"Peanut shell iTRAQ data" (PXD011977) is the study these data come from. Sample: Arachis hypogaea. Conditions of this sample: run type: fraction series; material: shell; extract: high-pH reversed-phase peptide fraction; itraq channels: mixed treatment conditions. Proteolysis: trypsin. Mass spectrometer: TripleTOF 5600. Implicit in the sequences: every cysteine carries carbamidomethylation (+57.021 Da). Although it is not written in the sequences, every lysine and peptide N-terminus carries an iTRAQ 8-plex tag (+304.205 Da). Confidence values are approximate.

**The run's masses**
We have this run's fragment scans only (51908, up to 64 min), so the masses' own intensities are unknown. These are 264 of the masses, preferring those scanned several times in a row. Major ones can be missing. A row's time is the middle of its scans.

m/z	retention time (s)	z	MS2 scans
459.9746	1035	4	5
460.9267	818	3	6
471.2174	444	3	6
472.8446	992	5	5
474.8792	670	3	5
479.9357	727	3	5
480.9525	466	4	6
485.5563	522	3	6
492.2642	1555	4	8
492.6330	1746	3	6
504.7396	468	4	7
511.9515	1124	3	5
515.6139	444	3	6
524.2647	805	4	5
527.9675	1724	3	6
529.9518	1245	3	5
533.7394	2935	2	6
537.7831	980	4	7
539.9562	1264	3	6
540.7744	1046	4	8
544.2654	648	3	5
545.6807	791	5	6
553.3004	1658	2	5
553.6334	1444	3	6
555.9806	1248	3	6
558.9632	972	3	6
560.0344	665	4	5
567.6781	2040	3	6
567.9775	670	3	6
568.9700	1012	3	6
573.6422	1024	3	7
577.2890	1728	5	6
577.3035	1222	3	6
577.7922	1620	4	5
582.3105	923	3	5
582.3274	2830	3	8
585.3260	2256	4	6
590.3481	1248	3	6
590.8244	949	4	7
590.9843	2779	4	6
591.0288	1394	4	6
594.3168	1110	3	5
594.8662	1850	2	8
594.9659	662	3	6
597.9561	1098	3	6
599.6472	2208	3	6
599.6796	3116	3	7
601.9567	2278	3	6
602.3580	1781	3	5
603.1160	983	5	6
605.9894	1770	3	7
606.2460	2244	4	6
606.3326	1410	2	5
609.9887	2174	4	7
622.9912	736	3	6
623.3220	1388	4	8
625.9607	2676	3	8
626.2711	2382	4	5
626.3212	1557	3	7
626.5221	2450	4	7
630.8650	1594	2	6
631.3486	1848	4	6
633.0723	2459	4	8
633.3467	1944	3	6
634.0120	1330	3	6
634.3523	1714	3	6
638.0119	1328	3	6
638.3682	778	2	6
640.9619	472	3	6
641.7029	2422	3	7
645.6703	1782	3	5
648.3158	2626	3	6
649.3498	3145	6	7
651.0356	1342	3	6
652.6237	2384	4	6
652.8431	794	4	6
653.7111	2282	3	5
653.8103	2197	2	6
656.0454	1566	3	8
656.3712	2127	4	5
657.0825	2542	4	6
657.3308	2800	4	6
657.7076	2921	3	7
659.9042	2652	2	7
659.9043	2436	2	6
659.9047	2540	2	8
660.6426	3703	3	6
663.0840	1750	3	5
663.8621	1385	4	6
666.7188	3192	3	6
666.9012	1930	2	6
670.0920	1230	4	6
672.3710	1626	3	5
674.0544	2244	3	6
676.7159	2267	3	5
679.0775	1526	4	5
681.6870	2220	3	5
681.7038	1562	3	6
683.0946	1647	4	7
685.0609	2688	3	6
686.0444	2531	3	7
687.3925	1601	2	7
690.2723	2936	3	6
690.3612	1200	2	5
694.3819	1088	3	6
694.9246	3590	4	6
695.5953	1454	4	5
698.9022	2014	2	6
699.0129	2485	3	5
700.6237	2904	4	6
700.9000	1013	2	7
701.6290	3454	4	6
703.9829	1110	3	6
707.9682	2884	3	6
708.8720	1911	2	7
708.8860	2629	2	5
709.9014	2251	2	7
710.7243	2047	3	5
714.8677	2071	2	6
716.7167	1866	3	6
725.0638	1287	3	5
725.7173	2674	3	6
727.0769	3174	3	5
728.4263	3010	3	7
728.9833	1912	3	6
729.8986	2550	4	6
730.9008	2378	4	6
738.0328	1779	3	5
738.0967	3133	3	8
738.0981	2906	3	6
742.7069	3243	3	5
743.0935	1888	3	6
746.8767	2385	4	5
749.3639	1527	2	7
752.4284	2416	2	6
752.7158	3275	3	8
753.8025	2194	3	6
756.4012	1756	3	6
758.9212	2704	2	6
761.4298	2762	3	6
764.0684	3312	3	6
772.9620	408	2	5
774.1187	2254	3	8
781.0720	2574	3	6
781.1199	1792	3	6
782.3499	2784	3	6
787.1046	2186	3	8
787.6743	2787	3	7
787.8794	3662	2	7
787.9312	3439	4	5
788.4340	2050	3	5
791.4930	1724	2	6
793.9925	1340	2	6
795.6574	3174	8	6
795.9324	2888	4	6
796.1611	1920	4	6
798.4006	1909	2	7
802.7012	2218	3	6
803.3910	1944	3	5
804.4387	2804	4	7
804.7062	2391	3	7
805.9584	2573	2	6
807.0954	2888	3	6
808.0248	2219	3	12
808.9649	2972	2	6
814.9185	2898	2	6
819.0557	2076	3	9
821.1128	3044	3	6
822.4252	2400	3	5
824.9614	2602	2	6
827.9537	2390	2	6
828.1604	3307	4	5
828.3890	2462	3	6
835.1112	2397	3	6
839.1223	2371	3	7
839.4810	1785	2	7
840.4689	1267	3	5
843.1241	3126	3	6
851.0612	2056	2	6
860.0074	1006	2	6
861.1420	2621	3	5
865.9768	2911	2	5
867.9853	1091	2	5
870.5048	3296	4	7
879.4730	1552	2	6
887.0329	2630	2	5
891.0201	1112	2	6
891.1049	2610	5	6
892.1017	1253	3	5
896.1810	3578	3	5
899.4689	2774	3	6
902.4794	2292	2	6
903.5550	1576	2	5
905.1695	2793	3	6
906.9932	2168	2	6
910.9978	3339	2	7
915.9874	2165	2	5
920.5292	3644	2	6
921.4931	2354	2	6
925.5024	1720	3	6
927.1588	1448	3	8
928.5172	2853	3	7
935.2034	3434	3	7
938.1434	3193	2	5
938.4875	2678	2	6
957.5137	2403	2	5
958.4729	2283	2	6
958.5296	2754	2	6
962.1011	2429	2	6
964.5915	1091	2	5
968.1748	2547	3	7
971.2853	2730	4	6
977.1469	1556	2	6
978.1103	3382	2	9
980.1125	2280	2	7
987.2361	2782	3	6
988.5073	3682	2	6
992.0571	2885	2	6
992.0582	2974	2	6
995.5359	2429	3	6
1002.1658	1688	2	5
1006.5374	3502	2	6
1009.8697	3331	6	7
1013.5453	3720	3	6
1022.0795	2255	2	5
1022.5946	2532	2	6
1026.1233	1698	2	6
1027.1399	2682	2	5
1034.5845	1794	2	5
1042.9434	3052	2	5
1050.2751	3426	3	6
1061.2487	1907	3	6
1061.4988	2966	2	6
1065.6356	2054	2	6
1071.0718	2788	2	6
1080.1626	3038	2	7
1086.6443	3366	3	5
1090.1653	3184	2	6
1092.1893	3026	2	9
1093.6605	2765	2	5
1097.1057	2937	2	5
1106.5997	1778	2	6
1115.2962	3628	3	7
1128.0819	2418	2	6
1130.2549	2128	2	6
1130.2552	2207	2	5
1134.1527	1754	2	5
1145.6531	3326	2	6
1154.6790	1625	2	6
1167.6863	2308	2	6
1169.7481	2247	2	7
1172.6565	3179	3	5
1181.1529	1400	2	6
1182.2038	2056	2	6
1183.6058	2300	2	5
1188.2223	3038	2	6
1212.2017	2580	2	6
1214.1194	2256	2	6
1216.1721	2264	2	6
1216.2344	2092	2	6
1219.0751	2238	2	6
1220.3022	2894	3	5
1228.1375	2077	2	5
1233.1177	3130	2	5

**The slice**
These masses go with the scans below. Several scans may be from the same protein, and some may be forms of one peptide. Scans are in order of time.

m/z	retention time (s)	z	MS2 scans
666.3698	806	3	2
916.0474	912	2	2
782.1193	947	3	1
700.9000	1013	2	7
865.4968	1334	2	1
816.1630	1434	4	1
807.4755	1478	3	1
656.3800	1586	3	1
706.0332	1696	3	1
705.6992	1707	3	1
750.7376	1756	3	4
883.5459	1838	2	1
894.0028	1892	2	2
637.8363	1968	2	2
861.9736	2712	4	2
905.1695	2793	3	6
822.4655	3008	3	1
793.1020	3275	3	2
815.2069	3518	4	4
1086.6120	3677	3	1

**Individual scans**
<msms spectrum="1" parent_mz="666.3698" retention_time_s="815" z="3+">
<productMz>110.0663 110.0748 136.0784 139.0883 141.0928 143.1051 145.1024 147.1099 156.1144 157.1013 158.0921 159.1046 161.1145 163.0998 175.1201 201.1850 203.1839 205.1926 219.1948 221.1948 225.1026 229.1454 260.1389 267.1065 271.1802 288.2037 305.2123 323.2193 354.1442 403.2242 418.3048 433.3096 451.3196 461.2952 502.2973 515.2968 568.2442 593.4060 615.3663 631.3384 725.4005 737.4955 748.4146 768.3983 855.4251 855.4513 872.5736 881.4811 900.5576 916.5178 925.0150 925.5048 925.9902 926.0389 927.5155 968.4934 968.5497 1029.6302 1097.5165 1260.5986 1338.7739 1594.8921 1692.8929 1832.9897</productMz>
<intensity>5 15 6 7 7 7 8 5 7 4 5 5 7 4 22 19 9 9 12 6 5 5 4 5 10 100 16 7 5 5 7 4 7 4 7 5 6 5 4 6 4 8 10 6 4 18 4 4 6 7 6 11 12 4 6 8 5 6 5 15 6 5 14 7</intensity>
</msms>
Ions assigned: [(175.1201, "y1"), (288.2037, "y2"), (403.2242, "y3"), (502.2973, "y4"), (631.3384, "y5"), (768.3983, "y6"), (855.4251, "y7"), (968.4934, "y8"), (1260.5986, "y10"), (737.4955, "b1"), (900.5576, "b2"), (1029.6302, "b3"), (615.3663, "b5++"), (748.4146, "b7++"), (1594.8921, "b8"), (855.4513, "b9++"), (158.0921, "y1-NH3"), (271.1802, "y2-NH3"), (1692.8929, "b9-NH3"), (872.5736, "a2"), (267.1065, "int HE"), (136.0784, "imm(Y)"), (305.2123, "intact tag")]
Interpretation: KYELSHEVDLR
How sure: 99%

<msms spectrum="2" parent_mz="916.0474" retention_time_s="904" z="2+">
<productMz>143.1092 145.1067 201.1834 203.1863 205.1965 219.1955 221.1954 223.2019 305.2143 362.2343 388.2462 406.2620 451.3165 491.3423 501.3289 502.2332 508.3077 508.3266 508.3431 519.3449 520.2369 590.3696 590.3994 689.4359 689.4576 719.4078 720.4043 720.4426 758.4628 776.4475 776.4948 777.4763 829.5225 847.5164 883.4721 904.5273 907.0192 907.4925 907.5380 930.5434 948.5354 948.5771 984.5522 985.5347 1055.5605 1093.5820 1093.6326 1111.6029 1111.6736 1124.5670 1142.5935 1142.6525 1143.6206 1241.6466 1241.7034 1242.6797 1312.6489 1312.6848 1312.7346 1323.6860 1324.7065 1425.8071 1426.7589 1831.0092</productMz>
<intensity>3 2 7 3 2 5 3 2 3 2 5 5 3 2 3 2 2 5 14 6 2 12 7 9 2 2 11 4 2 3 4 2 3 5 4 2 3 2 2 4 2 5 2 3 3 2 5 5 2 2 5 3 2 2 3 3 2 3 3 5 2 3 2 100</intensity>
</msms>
Ions assigned: [(451.3165, "y1"), (508.3431, "y2"), (883.4721, "y5"), (1055.5605, "y7"), (1142.5935, "y8"), (1241.6466, "y9"), (1312.6848, "y10"), (1425.8071, "y11"), (406.2620, "b1"), (519.3449, "b2"), (689.4576, "b4"), (776.4948, "b5"), (847.5164, "b6"), (948.5771, "b7"), (1323.6860, "b10"), (1124.5670, "y8-H2O"), (501.3289, "b2-H2O"), (758.4628, "b5-H2O"), (829.5225, "b6-H2O"), (930.5434, "b7-H2O"), (1093.6326, "b8-H2O"), (491.3423, "a2"), (907.0192, "precursor-H2O++"), (305.2143, "intact tag")]
Interpretation: TLAVSATYPDGK
How sure: 99%

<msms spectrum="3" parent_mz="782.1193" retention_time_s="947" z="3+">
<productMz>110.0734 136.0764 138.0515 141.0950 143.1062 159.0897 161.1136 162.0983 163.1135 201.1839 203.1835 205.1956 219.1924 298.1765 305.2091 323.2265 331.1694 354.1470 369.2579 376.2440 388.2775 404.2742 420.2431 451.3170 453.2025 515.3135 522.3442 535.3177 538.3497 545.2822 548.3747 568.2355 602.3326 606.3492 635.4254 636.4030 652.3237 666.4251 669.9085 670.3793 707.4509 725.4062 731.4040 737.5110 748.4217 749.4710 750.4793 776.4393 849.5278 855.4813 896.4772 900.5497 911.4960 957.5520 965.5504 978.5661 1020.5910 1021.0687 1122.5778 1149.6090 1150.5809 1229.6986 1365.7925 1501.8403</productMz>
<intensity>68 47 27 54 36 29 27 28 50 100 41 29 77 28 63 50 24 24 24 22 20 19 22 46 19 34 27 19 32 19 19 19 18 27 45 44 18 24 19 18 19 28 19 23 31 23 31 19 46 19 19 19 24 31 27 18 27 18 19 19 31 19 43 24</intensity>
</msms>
Ions assigned: [(451.3170, "y1"), (750.4793, "y4"), (849.5278, "y5"), (978.5661, "y6"), (737.5110, "b1"), (369.2579, "b1++"), (515.3135, "b3++"), (748.4217, "b7++"), (855.4813, "b9++"), (776.4393, "precursor-NH3+++"), (110.0734, "imm(H)"), (136.0764, "imm(Y)"), (305.2091, "intact tag")]
Interpretation: KYELSHEVDLAK
How sure: 99%

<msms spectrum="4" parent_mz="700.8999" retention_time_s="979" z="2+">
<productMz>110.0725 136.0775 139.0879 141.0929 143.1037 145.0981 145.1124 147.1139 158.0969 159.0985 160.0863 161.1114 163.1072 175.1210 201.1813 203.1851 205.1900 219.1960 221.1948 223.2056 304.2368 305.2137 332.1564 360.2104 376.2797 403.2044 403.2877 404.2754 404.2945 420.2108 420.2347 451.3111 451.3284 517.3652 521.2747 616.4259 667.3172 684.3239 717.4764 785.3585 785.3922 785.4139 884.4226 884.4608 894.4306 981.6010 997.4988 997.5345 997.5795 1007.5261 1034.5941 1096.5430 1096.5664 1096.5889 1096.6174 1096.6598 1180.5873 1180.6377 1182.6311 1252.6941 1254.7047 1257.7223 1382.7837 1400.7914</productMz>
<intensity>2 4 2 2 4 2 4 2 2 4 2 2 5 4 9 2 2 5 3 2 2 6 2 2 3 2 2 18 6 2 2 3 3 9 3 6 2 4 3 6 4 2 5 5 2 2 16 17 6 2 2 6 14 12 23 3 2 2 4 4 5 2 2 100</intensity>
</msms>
Ions assigned: [(175.1210, "y1"), (521.2747, "y5"), (684.3239, "y6"), (785.3922, "y7"), (884.4608, "y8"), (997.5345, "y9"), (404.2754, "b1"), (517.3652, "b2"), (616.4259, "b3"), (717.4764, "b4"), (981.6010, "b6"), (332.1564, "y3-NH3"), (667.3172, "y6-NH3"), (376.2797, "a1"), (136.0775, "imm(Y)"), (305.2137, "intact tag")]
Interpretation: VLVTYTASSR
How sure: 99%

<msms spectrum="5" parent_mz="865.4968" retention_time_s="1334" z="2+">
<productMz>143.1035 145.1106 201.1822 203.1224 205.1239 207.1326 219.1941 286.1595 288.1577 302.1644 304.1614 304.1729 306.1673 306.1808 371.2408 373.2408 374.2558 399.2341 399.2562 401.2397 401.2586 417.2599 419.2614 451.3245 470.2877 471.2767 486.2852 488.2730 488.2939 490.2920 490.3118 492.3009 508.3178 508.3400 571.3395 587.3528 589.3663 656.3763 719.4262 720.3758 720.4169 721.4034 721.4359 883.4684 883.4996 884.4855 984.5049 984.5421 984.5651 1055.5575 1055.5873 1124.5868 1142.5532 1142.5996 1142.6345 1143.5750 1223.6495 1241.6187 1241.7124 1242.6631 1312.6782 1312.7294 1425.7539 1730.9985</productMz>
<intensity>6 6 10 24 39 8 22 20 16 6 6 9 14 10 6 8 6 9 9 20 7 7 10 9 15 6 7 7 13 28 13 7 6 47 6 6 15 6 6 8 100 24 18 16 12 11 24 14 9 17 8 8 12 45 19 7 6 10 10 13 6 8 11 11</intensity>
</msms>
Compared with scan 2, the neutral mass is about 101.10 Da lighter. Recurring here: that scan's y1, y2, y5, y7 and y8.
Ions assigned: [(451.3245, "y1"), (508.3400, "y2"), (720.4169, "y4"), (883.4684, "y5"), (984.5421, "y6"), (1055.5575, "y7"), (1142.5996, "y8"), (1312.7294, "y10"), (1124.5868, "y8-H2O"), (1223.6495, "y9-H2O")]
Interpretation: LAVSATYPDGK
How sure: 99%

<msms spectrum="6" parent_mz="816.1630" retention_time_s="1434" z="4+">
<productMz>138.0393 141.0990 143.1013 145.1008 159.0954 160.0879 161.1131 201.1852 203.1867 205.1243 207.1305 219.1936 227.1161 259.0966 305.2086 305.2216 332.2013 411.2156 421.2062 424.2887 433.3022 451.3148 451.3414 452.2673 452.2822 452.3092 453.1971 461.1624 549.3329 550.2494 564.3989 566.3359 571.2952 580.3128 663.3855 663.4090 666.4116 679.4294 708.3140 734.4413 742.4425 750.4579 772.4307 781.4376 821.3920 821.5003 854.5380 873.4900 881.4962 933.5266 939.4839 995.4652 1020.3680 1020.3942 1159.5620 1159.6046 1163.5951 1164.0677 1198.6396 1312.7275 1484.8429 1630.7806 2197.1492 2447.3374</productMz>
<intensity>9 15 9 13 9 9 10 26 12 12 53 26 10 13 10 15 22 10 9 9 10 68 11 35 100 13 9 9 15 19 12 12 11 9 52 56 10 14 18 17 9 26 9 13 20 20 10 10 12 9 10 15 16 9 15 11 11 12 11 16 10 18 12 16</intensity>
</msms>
Ions assigned: none made
Interpretation: unassigned

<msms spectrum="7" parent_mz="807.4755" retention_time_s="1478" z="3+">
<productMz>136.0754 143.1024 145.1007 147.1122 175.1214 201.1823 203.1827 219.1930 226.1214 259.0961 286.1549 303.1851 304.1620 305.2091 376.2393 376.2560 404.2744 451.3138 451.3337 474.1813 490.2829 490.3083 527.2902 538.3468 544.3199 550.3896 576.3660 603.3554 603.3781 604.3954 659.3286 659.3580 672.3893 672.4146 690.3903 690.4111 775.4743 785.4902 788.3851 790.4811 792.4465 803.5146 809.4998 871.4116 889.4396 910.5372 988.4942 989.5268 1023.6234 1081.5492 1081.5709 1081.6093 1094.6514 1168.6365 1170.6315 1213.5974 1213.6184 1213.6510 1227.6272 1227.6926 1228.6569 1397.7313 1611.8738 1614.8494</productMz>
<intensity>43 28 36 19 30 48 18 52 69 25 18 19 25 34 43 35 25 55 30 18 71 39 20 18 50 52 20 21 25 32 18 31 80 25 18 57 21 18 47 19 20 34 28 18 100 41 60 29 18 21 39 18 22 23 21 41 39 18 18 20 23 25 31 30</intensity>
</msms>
Ions assigned: [(451.3138, "y1"), (550.3896, "y2"), (809.4998, "y5"), (910.5372, "y6"), (1023.6234, "y7"), (1094.6514, "y8"), (404.2744, "b1"), (604.3954, "b3"), (1170.6315, "b9"), (1227.6272, "b10"), (1397.7313, "b12"), (1611.8738, "b14"), (1081.5709, "b8-H2O"), (136.0754, "imm(Y)"), (305.2091, "intact tag")]
Interpretation: VTVSTYSGAGVALTSTAVK
How sure: 99%

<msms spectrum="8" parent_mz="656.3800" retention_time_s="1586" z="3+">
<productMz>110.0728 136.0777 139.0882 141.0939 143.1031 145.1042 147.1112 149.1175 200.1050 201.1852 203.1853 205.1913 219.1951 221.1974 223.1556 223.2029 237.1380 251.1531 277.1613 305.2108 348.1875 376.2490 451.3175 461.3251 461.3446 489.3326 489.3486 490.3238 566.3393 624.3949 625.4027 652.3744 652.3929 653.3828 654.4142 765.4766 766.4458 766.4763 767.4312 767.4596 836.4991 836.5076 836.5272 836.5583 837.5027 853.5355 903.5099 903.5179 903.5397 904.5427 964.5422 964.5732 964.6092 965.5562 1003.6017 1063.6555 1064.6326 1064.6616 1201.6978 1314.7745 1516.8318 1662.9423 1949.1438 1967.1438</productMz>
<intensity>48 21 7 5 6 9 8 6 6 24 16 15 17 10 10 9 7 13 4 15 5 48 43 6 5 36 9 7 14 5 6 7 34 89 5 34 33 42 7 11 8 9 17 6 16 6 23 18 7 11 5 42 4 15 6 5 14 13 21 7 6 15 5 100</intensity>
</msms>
Ions assigned: [(451.3175, "y1"), (566.3393, "y2"), (653.3828, "y3"), (766.4763, "y4"), (903.5179, "y5"), (376.2490, "b1"), (489.3326, "b2"), (652.3929, "b3"), (765.4766, "b4"), (836.5272, "b5"), (965.5562, "b6"), (1064.6326, "b7"), (1201.6978, "b8"), (1314.7745, "b9"), (1516.8318, "b11"), (461.3446, "a2"), (624.3949, "a3"), (1967.1438, "precursor"), (110.0728, "imm(H)"), (136.0777, "imm(Y)"), (305.2108, "intact tag")]
Interpretation: ALYLAQ(deam)VHLSDK
How sure: 65%
Also possible: ALYLAQVHLSDK at M+1 20%
Either deamidation, or the instrument picked a heavier isotope.

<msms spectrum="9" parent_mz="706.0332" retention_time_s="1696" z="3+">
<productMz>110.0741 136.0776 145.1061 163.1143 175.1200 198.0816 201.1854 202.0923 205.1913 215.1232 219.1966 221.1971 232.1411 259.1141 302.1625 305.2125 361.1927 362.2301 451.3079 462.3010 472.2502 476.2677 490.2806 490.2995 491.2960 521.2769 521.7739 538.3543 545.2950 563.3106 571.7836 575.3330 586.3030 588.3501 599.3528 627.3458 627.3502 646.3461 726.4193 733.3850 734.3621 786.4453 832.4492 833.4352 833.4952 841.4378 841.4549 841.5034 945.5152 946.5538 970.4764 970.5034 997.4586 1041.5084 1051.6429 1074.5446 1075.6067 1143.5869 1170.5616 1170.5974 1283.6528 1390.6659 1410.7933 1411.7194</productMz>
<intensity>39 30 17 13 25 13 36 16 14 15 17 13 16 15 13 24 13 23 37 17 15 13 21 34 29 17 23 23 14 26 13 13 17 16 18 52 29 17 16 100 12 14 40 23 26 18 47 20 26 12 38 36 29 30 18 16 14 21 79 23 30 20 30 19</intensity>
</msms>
Ions assigned: [(175.1200, "y1"), (232.1411, "y2"), (646.3461, "y6"), (733.3850, "y7"), (832.4492, "y8"), (362.2301, "b1"), (490.2995, "b2"), (627.3502, "b3"), (726.4193, "b4"), (841.4549, "b5"), (970.4764, "b6"), (1041.5084, "b7"), (521.2769, "b7++"), (1170.5616, "b8"), (1283.6528, "b9"), (462.3010, "a2"), (599.3528, "a3"), (110.0741, "imm(H)"), (305.2125, "intact tag"), (521.7739, "b7++ isotope")]
Interpretation: GQHVDEAELVSALTEGR at M+1
How sure: 99%

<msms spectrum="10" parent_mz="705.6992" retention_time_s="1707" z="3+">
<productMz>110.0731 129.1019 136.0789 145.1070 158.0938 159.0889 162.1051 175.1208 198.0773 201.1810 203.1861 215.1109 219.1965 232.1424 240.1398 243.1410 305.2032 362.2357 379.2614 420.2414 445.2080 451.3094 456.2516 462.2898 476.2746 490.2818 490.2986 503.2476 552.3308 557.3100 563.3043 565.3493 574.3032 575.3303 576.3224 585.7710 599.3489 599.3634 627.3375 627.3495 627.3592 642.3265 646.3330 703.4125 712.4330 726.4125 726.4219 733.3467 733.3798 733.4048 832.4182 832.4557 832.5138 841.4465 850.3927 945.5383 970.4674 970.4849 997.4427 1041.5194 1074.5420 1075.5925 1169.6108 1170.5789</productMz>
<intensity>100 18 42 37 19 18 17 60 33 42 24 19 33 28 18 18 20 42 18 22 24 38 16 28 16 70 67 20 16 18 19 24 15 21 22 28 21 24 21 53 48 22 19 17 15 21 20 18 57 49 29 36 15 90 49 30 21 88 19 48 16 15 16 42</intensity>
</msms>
Ions assigned: [(175.1208, "y1"), (232.1424, "y2"), (733.3798, "y7"), (832.4557, "y8"), (945.5383, "y9"), (362.2357, "b1"), (490.2986, "b2"), (627.3495, "b3"), (726.4219, "b4"), (841.4465, "b5"), (970.4849, "b6"), (1041.5194, "b7"), (1170.5789, "b8"), (642.3265, "b9++"), (158.0938, "y1-NH3"), (215.1109, "y2-NH3"), (445.2080, "y4-NH3"), (557.3100, "y5-H2O"), (462.2898, "a2"), (599.3634, "a3"), (110.0731, "imm(H)")]
Interpretation: GQHVDEAELVSALTEGR
How sure: 99%

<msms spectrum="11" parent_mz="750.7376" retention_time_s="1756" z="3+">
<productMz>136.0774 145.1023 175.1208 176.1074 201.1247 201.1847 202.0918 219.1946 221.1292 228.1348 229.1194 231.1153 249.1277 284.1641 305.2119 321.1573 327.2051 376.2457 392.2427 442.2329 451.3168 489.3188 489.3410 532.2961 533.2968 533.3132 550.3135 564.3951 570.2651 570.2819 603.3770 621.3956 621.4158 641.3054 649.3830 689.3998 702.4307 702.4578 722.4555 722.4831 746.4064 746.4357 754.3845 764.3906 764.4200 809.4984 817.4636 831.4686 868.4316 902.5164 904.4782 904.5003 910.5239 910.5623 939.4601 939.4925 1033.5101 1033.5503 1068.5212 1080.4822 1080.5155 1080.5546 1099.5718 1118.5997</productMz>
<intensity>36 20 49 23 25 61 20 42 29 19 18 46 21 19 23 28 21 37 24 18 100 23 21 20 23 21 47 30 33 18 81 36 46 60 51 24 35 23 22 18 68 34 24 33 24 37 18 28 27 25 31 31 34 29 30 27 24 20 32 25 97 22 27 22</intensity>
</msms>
Ions assigned: [(175.1208, "y1"), (533.2968, "y5"), (689.3998, "y7"), (746.4064, "y8"), (817.4636, "y9"), (904.4782, "y10"), (1033.5101, "y11"), (376.2457, "b1"), (489.3410, "b2"), (603.3770, "b3"), (702.4578, "b4"), (902.5164, "b6"), (1118.5997, "b8"), (327.2051, "int LNV"), (305.2119, "intact tag")]
Interpretation: ALNVEASEVESAGGVGTSLR
How sure: 99%
Further peaks fit a co-eluting peptide: STGVDGSGDVEANLATMYR, 3+, precursor 749.70. Ions: b3 550.3135, y5 641.3054, b4 649.3830, y7 868.4316, y9 1068.5212, b9 1080.5155

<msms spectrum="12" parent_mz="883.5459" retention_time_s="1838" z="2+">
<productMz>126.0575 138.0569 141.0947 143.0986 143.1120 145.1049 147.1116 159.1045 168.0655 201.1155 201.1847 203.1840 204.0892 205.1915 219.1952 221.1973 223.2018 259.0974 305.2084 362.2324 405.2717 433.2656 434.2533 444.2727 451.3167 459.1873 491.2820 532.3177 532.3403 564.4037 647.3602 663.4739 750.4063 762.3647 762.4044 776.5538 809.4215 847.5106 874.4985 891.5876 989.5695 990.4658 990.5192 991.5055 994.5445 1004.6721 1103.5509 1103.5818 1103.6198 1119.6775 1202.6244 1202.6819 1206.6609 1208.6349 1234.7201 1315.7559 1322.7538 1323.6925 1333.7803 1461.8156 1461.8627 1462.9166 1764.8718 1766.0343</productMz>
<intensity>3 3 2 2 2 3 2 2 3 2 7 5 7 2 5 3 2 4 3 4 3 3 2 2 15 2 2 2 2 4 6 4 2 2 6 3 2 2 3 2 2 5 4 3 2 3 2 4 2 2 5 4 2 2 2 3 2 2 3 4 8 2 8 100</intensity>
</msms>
Ions assigned: [(451.3167, "y1"), (564.4037, "y2"), (663.4739, "y3"), (776.5538, "y4"), (891.5876, "y5"), (1004.6721, "y6"), (1119.6775, "y7"), (1234.7201, "y8"), (1333.7803, "y9"), (362.2324, "b1"), (433.2656, "b2"), (532.3403, "b3"), (647.3602, "b4"), (762.4044, "b5"), (990.5192, "b7"), (1103.5818, "b8"), (1315.7559, "b10"), (405.2717, "a2")]
Interpretation: GAVDDIDLVIK
How sure: 50%
Also possible: GAVDDLDLVIK 50%
Leucine and isoleucine cannot be told apart here.

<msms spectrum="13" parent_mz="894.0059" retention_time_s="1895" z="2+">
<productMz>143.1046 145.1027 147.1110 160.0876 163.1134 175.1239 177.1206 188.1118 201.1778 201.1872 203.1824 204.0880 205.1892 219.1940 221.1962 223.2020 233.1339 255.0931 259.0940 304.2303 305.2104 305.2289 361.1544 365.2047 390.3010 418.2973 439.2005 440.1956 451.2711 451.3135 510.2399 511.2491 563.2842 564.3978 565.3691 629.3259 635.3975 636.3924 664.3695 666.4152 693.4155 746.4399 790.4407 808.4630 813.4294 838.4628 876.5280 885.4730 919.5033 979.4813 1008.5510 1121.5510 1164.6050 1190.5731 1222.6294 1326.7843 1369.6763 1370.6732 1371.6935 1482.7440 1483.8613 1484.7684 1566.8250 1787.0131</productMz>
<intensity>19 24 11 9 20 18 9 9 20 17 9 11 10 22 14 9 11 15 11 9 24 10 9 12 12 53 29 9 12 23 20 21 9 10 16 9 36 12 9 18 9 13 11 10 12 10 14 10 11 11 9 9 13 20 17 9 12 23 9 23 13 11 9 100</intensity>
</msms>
Ions assigned: [(451.2711, "y3"), (979.4813, "y8"), (1121.5510, "y10"), (1222.6294, "y11"), (1369.6763, "y12"), (418.2973, "b1"), (565.3691, "b2"), (666.4152, "b3"), (1482.7440, "b11-NH3"), (390.3010, "a1"), (885.4730, "precursor-NH3++")]
Interpretation: IFTAATSQPDYLR
How sure: 70%

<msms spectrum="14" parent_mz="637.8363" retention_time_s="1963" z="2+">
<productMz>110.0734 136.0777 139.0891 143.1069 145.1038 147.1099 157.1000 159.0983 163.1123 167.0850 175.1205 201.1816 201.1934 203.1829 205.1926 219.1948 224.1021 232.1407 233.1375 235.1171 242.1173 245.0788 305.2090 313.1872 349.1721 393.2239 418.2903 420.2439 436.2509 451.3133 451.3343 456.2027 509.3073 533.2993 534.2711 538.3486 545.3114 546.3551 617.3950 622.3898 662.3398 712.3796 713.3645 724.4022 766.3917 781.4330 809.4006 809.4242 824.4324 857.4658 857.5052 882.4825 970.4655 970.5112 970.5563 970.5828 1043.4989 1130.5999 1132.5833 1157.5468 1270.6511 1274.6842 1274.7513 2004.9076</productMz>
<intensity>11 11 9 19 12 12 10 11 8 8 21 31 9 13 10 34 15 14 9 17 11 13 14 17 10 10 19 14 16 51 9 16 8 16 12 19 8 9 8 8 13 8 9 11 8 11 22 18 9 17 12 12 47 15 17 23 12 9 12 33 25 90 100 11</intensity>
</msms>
Ions assigned: [(175.1205, "y1"), (393.2239, "y3"), (766.3917, "y6"), (509.3073, "b2"), (622.3898, "b3"), (882.4825, "b5")]
Interpretation: GFIMEFAR
How sure: 90%

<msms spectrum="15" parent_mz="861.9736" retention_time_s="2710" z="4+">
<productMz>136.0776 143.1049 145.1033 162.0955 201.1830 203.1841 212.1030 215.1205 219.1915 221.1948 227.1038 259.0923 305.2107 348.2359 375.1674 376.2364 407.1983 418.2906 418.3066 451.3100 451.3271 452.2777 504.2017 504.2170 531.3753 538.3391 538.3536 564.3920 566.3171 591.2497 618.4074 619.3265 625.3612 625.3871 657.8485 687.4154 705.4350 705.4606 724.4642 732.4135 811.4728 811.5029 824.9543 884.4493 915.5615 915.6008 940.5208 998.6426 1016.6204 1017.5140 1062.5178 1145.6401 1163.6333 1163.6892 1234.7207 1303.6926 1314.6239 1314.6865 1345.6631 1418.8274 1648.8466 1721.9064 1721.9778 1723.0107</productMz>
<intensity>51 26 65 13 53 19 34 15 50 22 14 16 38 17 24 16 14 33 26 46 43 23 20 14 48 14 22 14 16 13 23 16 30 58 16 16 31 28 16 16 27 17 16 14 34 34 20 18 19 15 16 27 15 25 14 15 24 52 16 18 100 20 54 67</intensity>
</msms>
Ions assigned: [(451.3100, "y1"), (538.3536, "y2"), (625.3871, "y3"), (724.4642, "y4"), (811.4728, "y5"), (940.5208, "y6"), (1314.6865, "y9"), (657.8485, "y9++"), (1062.5178, "y16++"), (418.2906, "b1"), (531.3753, "b2"), (618.4074, "b3"), (705.4350, "b4"), (915.5615, "b6"), (1016.6204, "b7"), (1234.7207, "b9"), (1145.6401, "b8-H2O"), (1303.6926, "b10-H2O"), (504.2017, "int PNYE"), (136.0776, "imm(Y)"), (305.2107, "intact tag")]
Interpretation: LISSPLTM(ox)ASYGDVIYVPNYESVSSK
How sure: 99%

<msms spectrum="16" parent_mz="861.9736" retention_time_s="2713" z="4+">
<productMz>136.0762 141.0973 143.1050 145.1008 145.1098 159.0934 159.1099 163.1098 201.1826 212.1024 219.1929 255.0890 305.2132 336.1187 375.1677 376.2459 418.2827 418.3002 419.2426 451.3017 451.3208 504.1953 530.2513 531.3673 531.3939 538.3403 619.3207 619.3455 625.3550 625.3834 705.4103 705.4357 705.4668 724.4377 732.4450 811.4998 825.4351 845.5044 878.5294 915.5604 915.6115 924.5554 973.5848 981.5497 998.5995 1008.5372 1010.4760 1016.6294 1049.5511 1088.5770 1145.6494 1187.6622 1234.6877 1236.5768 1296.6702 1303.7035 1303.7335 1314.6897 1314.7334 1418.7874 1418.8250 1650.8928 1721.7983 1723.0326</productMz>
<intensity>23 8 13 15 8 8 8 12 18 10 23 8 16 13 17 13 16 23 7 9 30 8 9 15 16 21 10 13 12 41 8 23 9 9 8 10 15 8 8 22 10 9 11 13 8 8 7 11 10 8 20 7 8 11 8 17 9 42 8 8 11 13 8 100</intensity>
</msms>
The same precursor as scan 15 and at about the same time. Shared peaks include that scan's b1, b4, b7, y1, y2, y3 and y9.
Ions assigned: [(451.3208, "y1"), (538.3403, "y2"), (625.3834, "y3"), (724.4377, "y4"), (1314.6897, "y9"), (418.3002, "b1"), (705.4357, "b4"), (1016.6294, "b7"), (1234.6877, "b9"), (1296.6702, "y9-H2O"), (998.5995, "b7-H2O"), (1145.6494, "b8-H2O"), (1303.7335, "b10-H2O"), (336.1187, "int YGD"), (375.1677, "int PNY"), (136.0762, "imm(Y)"), (305.2132, "intact tag")]
Interpretation: LISSPLTM(ox)ASYGDVIYVPNYESVSSK
How sure: 90%

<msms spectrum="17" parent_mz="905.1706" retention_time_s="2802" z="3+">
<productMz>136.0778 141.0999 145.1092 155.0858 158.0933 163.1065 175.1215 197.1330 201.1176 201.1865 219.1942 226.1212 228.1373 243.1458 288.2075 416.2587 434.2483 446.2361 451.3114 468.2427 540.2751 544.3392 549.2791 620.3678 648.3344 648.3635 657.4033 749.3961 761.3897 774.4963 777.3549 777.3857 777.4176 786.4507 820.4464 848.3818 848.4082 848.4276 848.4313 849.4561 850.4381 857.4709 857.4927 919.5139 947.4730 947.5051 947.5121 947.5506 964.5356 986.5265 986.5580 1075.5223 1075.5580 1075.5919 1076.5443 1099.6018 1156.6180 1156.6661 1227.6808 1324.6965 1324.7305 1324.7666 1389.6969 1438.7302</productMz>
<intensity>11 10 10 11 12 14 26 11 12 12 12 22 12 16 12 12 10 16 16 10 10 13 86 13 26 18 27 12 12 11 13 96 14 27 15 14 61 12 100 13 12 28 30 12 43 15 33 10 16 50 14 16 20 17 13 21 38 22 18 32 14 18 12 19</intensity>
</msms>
Ions assigned: [(175.1215, "y1"), (288.2075, "y2"), (416.2587, "y3"), (657.4033, "y5"), (786.4507, "y6"), (857.4927, "y7"), (986.5265, "y8"), (1099.6018, "y9"), (1156.6180, "y10"), (1227.6808, "y11"), (1324.7305, "y12"), (434.2483, "b1"), (549.2791, "b2"), (648.3635, "b3"), (777.3857, "b4"), (848.4313, "b5"), (947.5051, "b6"), (1075.5580, "b7"), (1389.6969, "b11"), (158.0933, "y1-NH3"), (620.3678, "a3"), (749.3961, "a4"), (468.2427, "int PAGLE")]
Interpretation: EDVEAVQISGGPAGLEAELQQLR
How sure: 99%

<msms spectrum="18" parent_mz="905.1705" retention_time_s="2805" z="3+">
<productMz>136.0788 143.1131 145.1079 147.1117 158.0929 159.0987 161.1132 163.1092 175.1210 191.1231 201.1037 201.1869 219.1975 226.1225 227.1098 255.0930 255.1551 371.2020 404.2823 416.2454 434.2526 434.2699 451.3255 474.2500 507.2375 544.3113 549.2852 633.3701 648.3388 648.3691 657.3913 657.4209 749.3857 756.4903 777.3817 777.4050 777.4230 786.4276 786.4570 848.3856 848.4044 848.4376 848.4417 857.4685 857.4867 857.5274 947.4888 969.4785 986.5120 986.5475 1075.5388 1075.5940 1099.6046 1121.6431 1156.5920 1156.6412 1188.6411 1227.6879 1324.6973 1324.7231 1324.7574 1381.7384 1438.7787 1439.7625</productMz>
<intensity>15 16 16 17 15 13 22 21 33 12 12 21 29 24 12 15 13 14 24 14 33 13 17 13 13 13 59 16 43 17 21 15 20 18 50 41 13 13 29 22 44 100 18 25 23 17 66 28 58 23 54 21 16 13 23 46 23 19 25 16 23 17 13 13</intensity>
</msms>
The same precursor as scan 17 and at about the same time. Recurring here: that scan's y5, y6, y7, y8, y9, y10, y11 and y12.
Ions assigned: [(175.1210, "y1"), (544.3113, "y4"), (657.3913, "y5"), (786.4570, "y6"), (857.4867, "y7"), (986.5120, "y8"), (1099.6046, "y9"), (1156.6412, "y10"), (1227.6879, "y11"), (1324.7231, "y12"), (1381.7384, "y13"), (1438.7787, "y14"), (434.2526, "b1"), (549.2852, "b2"), (648.3388, "b3"), (777.3817, "b4"), (848.4376, "b5"), (947.4888, "b6"), (1075.5388, "b7"), (1188.6411, "b8"), (158.0929, "y1-NH3")]
Interpretation: EDVEAVQISGGPAGLEAELQQLR
How sure: 99%

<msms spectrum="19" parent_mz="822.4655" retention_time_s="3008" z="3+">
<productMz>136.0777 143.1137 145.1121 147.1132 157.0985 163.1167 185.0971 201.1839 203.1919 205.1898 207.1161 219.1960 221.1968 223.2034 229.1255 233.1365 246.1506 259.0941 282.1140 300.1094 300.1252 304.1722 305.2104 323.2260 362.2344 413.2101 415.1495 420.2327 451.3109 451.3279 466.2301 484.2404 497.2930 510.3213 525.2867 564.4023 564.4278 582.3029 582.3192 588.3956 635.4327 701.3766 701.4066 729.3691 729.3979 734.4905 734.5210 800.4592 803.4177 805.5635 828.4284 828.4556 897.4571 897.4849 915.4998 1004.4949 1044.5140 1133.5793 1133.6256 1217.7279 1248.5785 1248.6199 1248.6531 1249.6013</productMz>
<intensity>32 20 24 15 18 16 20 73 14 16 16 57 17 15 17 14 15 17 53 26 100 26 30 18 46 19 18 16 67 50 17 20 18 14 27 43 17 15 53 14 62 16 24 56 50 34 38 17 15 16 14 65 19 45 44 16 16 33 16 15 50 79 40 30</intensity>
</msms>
Ions assigned: [(451.3109, "y1"), (564.4023, "y2"), (635.4327, "y3"), (734.5210, "y4"), (1217.7279, "y9"), (362.2344, "b1"), (582.3192, "b3"), (729.3979, "b4"), (828.4556, "b5"), (915.4998, "b6"), (1133.5793, "b8"), (1248.6199, "b9"), (897.4849, "b6-H2O"), (497.2930, "a2"), (800.4592, "a5"), (484.2404, "int PSDLA"), (136.0777, "imm(Y)"), (305.2104, "intact tag")]
Interpretation: GYGFVSFADPSDLAVALK
How sure: 99%

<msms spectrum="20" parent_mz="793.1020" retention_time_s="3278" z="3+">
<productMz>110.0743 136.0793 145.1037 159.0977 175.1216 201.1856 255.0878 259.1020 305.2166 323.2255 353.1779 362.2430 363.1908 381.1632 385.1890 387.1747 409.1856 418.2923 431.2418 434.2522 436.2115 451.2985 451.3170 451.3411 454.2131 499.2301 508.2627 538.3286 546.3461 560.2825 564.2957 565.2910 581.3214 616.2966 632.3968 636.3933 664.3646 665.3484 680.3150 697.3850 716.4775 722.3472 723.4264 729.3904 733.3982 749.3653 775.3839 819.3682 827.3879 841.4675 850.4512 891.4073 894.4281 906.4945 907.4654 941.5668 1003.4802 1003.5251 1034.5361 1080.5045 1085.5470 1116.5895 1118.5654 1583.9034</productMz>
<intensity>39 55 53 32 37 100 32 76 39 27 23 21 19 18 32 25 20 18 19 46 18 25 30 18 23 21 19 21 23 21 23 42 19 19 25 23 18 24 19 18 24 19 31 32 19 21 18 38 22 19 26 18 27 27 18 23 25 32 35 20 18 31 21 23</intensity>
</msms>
Ions assigned: [(175.1216, "y1"), (431.2418, "y3"), (560.2825, "y4"), (819.3682, "y6"), (1003.4802, "y8"), (1116.5895, "y9"), (434.2522, "b1"), (565.2910, "b2"), (664.3646, "b3"), (906.4945, "b5"), (1034.5361, "b6"), (775.3839, "b4-H2O")]
Interpretation: EMVEIQQVLLAMQEQQR
How sure: 99%

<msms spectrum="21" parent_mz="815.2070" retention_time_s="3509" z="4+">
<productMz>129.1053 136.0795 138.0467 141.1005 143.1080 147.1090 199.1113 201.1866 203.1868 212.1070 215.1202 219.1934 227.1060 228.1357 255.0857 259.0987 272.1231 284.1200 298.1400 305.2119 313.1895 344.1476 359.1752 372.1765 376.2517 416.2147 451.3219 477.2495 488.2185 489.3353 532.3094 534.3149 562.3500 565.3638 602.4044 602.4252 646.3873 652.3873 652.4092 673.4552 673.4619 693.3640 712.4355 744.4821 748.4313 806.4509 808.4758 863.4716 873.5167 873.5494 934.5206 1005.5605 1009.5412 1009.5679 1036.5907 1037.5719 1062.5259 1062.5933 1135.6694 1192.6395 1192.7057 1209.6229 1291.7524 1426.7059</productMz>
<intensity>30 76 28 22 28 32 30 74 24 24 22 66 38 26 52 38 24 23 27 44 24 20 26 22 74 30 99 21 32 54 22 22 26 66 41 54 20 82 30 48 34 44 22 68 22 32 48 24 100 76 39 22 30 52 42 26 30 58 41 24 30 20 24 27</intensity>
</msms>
Ions assigned: [(451.3219, "y1"), (565.3638, "y2"), (652.3873, "y3"), (808.4758, "y5"), (1426.7059, "y10"), (376.2517, "b1"), (489.3353, "b2"), (602.4252, "b3"), (673.4552, "b4"), (744.4821, "b5"), (873.5494, "b6"), (1036.5907, "b7"), (1135.6694, "b8"), (1192.7057, "b9"), (1291.7524, "b10"), (272.1231, "int AAE"), (359.1752, "int PNF"), (488.2185, "int PNFE"), (305.2119, "intact tag")]
Interpretation: ALIAAEYVGVQVELAPNFEMGVSNK
How sure: 99%
Further peaks fit a co-eluting peptide: WAMLGAAGFIIPEAFNK, 3+, precursor 815.47. Ions: y3 712.4355, b4 806.4509, b5 863.4716, b6 934.5206, y6 1009.5679

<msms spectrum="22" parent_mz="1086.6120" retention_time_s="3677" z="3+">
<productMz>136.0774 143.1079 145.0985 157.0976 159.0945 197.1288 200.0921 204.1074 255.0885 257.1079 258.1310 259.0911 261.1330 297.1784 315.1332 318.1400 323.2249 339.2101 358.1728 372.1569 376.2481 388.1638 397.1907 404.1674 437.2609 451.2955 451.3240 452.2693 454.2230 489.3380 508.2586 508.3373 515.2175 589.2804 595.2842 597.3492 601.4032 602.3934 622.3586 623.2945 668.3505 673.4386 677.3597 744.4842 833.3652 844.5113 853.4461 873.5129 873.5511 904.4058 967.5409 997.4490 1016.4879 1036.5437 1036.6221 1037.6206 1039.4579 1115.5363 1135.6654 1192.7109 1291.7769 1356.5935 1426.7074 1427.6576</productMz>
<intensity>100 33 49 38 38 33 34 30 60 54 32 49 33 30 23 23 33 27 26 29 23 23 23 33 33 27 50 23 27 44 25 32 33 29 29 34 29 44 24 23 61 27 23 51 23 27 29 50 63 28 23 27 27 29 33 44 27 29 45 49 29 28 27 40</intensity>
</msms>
Same neutral mass as scan 21, in a different charge state, but 3 min later. The peaks in common include scan 21's b2, b5, b6, b8, b9, b10, y1 and y10.
Ions assigned: [(451.3240, "y1"), (1426.7074, "y10"), (376.2481, "b1"), (489.3380, "b2"), (744.4842, "b5"), (873.5511, "b6"), (1036.6221, "b7"), (1135.6654, "b8"), (1192.7109, "b9"), (1291.7769, "b10"), (358.1728, "int GVSN"), (136.0774, "imm(Y)")]
Interpretation: ALIAAEYVGVQVELAPNFEMGVSNK
How sure: 90%

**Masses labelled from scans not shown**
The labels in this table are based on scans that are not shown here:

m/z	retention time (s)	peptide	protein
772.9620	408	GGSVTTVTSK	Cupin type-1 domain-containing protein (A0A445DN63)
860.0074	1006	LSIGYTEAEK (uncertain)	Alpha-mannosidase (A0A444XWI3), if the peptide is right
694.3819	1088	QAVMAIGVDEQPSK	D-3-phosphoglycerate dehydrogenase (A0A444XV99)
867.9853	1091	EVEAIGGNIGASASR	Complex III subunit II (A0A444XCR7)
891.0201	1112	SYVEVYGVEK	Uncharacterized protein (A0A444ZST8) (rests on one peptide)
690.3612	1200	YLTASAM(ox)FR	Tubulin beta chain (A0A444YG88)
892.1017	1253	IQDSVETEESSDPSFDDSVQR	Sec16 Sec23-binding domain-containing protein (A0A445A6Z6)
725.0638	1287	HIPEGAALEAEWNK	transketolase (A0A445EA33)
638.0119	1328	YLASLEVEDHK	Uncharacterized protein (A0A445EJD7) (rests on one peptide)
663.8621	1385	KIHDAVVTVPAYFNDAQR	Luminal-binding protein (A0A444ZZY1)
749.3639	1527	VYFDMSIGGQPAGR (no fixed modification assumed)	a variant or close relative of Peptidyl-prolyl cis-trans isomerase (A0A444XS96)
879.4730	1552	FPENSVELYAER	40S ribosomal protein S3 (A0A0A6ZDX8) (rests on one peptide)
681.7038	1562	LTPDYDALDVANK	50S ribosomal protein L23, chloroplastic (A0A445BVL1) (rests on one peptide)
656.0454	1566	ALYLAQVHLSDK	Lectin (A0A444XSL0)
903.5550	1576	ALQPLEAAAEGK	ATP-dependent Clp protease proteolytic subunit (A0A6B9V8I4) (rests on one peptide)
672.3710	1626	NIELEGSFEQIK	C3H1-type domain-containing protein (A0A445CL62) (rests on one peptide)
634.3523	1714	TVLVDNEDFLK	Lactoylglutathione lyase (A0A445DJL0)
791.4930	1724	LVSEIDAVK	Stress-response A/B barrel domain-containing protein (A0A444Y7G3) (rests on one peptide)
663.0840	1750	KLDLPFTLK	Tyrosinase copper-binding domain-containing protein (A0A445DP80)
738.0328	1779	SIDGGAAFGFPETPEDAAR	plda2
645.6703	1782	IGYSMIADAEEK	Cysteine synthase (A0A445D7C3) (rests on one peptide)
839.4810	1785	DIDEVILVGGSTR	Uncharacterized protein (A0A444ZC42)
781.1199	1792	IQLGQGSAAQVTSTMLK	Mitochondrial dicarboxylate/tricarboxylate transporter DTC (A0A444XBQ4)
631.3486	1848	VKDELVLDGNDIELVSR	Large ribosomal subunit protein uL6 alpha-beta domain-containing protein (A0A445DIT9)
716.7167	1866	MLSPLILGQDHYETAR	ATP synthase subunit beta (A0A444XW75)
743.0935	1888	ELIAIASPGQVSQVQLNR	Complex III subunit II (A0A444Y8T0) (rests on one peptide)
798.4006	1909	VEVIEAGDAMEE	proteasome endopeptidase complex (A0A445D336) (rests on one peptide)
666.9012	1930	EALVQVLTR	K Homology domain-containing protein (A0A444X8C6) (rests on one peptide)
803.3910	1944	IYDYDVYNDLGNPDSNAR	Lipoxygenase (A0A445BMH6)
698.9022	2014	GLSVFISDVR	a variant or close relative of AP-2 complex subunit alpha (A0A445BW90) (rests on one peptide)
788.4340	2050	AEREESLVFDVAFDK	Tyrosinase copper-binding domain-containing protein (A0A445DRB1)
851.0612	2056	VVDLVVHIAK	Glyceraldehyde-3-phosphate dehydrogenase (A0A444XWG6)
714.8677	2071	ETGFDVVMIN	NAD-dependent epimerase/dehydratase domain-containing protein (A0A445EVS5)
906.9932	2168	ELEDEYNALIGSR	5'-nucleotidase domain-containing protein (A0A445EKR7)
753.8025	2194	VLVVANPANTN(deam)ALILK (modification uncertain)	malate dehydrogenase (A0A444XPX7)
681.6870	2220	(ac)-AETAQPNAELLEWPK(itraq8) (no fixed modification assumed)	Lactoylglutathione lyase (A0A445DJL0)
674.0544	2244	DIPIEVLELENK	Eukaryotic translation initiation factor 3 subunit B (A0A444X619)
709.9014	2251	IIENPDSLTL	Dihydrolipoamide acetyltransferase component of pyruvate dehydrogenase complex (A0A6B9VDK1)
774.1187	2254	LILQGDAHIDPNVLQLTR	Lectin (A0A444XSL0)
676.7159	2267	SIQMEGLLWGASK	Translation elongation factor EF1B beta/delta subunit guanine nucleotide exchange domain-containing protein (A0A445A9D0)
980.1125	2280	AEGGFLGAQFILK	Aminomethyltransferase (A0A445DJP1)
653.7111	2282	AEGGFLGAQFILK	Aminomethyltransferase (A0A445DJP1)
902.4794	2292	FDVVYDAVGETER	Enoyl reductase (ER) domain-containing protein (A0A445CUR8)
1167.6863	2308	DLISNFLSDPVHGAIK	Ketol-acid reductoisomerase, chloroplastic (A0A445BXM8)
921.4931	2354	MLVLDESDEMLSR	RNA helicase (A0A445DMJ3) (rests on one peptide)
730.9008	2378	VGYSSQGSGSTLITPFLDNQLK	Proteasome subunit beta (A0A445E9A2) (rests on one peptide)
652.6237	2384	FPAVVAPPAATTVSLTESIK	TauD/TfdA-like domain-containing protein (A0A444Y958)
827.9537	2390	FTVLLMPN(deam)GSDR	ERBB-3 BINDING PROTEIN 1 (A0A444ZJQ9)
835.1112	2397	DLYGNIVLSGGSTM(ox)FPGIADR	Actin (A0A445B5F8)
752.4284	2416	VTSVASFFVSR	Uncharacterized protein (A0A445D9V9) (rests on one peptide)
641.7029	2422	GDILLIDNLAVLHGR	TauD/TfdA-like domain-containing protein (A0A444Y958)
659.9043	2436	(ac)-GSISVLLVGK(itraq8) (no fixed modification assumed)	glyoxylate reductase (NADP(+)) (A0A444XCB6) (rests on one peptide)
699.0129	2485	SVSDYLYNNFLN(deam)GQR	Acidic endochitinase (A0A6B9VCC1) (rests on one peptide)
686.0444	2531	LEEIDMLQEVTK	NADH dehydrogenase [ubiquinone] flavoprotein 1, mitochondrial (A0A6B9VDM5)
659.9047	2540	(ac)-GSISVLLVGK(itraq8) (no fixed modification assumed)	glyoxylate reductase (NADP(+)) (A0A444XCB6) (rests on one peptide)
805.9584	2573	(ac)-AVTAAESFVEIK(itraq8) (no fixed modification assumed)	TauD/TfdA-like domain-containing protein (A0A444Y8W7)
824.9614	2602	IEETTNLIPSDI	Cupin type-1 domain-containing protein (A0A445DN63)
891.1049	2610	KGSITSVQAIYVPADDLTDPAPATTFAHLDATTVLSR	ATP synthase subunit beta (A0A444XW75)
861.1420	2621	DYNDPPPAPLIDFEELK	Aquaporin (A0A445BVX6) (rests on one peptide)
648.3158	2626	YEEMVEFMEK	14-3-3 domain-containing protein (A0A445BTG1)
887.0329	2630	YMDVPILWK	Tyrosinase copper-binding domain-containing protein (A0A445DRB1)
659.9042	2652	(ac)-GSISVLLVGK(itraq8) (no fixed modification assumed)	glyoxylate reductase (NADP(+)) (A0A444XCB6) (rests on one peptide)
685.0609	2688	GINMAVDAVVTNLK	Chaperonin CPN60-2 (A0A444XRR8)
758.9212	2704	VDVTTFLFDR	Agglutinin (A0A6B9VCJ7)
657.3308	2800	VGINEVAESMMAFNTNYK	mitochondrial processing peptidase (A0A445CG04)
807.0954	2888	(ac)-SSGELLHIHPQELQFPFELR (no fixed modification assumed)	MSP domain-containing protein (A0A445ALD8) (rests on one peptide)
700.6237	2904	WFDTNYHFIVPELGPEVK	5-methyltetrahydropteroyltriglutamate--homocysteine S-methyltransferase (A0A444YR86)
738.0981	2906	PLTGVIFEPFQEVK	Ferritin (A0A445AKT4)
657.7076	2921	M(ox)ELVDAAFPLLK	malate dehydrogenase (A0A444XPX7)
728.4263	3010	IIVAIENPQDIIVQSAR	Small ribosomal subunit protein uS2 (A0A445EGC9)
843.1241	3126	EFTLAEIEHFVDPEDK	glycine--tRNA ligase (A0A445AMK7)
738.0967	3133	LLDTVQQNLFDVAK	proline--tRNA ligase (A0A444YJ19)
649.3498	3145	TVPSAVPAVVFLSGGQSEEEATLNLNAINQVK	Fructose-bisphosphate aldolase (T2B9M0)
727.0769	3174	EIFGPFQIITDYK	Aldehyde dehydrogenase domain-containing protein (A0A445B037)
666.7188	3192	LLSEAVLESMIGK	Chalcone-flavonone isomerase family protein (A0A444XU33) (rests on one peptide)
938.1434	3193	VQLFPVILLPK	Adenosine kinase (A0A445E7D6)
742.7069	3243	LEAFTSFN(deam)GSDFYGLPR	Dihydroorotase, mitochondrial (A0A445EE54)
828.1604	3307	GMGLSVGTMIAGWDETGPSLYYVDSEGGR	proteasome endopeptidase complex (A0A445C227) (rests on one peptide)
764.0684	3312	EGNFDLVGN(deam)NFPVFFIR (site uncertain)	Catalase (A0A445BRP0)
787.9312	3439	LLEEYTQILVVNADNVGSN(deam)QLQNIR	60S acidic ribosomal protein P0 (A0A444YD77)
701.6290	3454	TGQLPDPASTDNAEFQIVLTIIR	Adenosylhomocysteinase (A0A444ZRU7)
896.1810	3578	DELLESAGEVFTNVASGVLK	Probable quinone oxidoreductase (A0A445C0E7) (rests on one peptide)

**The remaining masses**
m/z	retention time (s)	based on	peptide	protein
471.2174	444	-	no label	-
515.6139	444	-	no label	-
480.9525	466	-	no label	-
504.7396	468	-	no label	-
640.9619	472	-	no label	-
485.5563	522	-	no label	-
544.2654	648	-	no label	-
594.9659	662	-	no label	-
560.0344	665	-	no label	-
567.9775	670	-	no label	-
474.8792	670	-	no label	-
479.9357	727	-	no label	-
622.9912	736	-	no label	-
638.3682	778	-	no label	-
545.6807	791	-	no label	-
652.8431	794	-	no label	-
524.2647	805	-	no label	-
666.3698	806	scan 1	KYELSHEVDLR	Lectin (A0A444XSL0)
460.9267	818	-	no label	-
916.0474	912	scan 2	TLAVSATYPDGK	Lectin (A0A444XSL0)
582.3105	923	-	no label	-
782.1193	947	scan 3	KYELSHEVDLAK	a variant or close relative of Lectin (A0A444XSL0)
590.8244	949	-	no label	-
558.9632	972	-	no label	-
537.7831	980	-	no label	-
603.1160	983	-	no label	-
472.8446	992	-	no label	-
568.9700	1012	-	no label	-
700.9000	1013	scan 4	VLVTYTASSR	Lectin (A0A444XSL0)
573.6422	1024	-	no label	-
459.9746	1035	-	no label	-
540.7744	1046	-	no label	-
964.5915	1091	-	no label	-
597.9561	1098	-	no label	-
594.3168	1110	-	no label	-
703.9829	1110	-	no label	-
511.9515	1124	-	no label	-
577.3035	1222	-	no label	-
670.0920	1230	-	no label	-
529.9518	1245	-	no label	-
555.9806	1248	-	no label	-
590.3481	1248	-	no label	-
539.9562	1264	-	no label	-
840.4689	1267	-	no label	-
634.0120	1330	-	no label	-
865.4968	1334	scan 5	LAVSATYPDGK	Lectin (A0A444XSL0)
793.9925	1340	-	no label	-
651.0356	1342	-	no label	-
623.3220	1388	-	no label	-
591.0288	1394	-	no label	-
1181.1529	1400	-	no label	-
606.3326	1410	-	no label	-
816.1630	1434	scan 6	no label	-
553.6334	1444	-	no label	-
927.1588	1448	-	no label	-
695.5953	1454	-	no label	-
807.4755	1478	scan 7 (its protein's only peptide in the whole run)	VTVSTYSGAGVALTSTAVK	Mitochondrial outer membrane protein porin (A0A444WU52) (rests on one peptide)
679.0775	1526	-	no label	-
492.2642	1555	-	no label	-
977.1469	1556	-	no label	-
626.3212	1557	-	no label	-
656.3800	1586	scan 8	ALYLAQ(deam)VHLSDK (uncertain)	Lectin (A0A444XSL0)
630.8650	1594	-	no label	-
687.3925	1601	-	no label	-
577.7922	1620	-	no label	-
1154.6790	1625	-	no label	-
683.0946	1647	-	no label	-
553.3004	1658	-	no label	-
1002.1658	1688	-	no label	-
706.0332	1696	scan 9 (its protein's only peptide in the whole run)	GQHVDEAELVSALTEGR at M+1	glyoxylate reductase (NADP(+)) (A0A445CIE8) (rests on one peptide)
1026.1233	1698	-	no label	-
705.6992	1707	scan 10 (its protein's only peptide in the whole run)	GQHVDEAELVSALTEGR	glyoxylate reductase (NADP(+)) (A0A445CIE8) (rests on one peptide)
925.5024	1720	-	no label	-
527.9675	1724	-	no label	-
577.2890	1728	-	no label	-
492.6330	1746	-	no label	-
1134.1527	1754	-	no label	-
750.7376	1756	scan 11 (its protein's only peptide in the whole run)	ALNVEASEVESAGGVGTSLR	Short-chain dehydrogenase reductase 3b (A0A444YIY0) (rests on one peptide)
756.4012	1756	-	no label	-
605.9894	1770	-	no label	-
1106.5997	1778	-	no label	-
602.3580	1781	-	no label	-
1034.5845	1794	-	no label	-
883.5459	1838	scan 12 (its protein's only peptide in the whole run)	GAVDDIDLVIK (I or L uncertain)	Serine decarboxylase (A0A445BDI5) (rests on one peptide)
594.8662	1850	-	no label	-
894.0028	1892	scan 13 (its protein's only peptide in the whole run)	IFTAATSQPDYLR (uncertain)	Mediator of RNA polymerase II transcription subunit 15a (A0A6B9V3N6), if the peptide is right (rests on one peptide)
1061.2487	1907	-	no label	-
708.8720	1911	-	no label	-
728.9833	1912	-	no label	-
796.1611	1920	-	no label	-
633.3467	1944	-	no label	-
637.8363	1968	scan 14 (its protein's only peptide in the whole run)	GFIMEFAR	Uncharacterized protein (A0A444X097) (rests on one peptide)
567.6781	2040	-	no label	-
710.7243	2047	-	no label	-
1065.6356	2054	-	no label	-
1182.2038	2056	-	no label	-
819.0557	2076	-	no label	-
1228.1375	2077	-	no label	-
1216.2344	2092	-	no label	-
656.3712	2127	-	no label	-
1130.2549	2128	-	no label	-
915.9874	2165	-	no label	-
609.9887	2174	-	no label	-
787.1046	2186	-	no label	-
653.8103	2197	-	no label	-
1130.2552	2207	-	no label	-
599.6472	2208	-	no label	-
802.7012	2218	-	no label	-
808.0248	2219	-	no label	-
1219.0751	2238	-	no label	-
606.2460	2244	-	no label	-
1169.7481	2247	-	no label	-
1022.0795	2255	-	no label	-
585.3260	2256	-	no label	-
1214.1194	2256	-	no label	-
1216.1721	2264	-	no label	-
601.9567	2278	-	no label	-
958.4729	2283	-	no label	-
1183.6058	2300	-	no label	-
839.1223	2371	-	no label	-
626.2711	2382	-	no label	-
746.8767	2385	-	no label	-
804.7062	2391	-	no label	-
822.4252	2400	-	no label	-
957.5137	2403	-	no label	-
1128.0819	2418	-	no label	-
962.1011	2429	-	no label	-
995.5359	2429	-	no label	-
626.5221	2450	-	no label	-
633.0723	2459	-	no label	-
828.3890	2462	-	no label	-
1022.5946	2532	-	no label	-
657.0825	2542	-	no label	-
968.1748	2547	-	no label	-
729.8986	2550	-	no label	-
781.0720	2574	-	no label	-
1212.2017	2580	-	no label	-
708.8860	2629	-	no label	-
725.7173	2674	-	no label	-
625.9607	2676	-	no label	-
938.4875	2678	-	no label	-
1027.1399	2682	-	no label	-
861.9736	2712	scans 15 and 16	LISSPLTM(ox)ASYGDVIYVPNYESVSSK	Complex III subunit II (A0A445A372)
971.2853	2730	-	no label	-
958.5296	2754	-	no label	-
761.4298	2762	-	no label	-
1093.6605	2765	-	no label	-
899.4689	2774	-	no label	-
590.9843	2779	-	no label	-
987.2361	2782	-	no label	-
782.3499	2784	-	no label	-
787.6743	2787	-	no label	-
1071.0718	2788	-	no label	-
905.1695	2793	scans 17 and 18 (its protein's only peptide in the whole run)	EDVEAVQISGGPAGLEAELQQLR	BRO1 domain-containing protein (A0A445BEV0) (rests on one peptide)
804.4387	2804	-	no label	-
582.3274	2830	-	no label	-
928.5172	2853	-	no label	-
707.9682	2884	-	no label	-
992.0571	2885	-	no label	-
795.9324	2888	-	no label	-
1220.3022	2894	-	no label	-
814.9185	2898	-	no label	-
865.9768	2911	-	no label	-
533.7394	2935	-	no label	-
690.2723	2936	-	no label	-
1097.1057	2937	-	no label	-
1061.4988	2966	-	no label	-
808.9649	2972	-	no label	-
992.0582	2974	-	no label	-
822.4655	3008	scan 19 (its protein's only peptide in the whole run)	GYGFVSFADPSDLAVALK	RRM domain-containing protein (A0A445ES16) (rests on one peptide)
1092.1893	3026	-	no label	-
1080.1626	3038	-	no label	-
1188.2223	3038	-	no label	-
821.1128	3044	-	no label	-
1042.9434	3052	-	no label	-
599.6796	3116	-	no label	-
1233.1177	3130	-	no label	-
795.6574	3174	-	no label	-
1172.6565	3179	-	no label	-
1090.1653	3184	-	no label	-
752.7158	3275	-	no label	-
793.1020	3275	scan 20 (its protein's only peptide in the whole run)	EMVEIQQVLLAMQEQQR	Transmembrane protein (A0A445DMX5) (rests on one peptide)
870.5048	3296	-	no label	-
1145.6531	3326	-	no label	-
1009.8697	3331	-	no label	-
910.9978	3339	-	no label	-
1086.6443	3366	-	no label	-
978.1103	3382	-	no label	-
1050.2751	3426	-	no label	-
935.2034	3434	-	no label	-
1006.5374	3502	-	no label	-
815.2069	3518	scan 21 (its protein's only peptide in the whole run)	ALIAAEYVGVQVELAPNFEMGVSNK	Elongation factor 1-gamma (A0A444XX41) (rests on one peptide)
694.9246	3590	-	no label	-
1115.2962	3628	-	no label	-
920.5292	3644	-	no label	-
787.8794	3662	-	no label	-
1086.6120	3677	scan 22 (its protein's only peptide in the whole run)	ALIAAEYVGVQVELAPNFEMGVSNK	Elongation factor 1-gamma (A0A444XX41) (rests on one peptide)
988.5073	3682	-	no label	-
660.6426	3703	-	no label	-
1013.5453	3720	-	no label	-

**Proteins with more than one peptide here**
- Scans 1, 2, 3, 4, 5 and 8: 6 peptides of Lectin (Ahy_B09g098987, A0A444XSL0) or of its close relatives.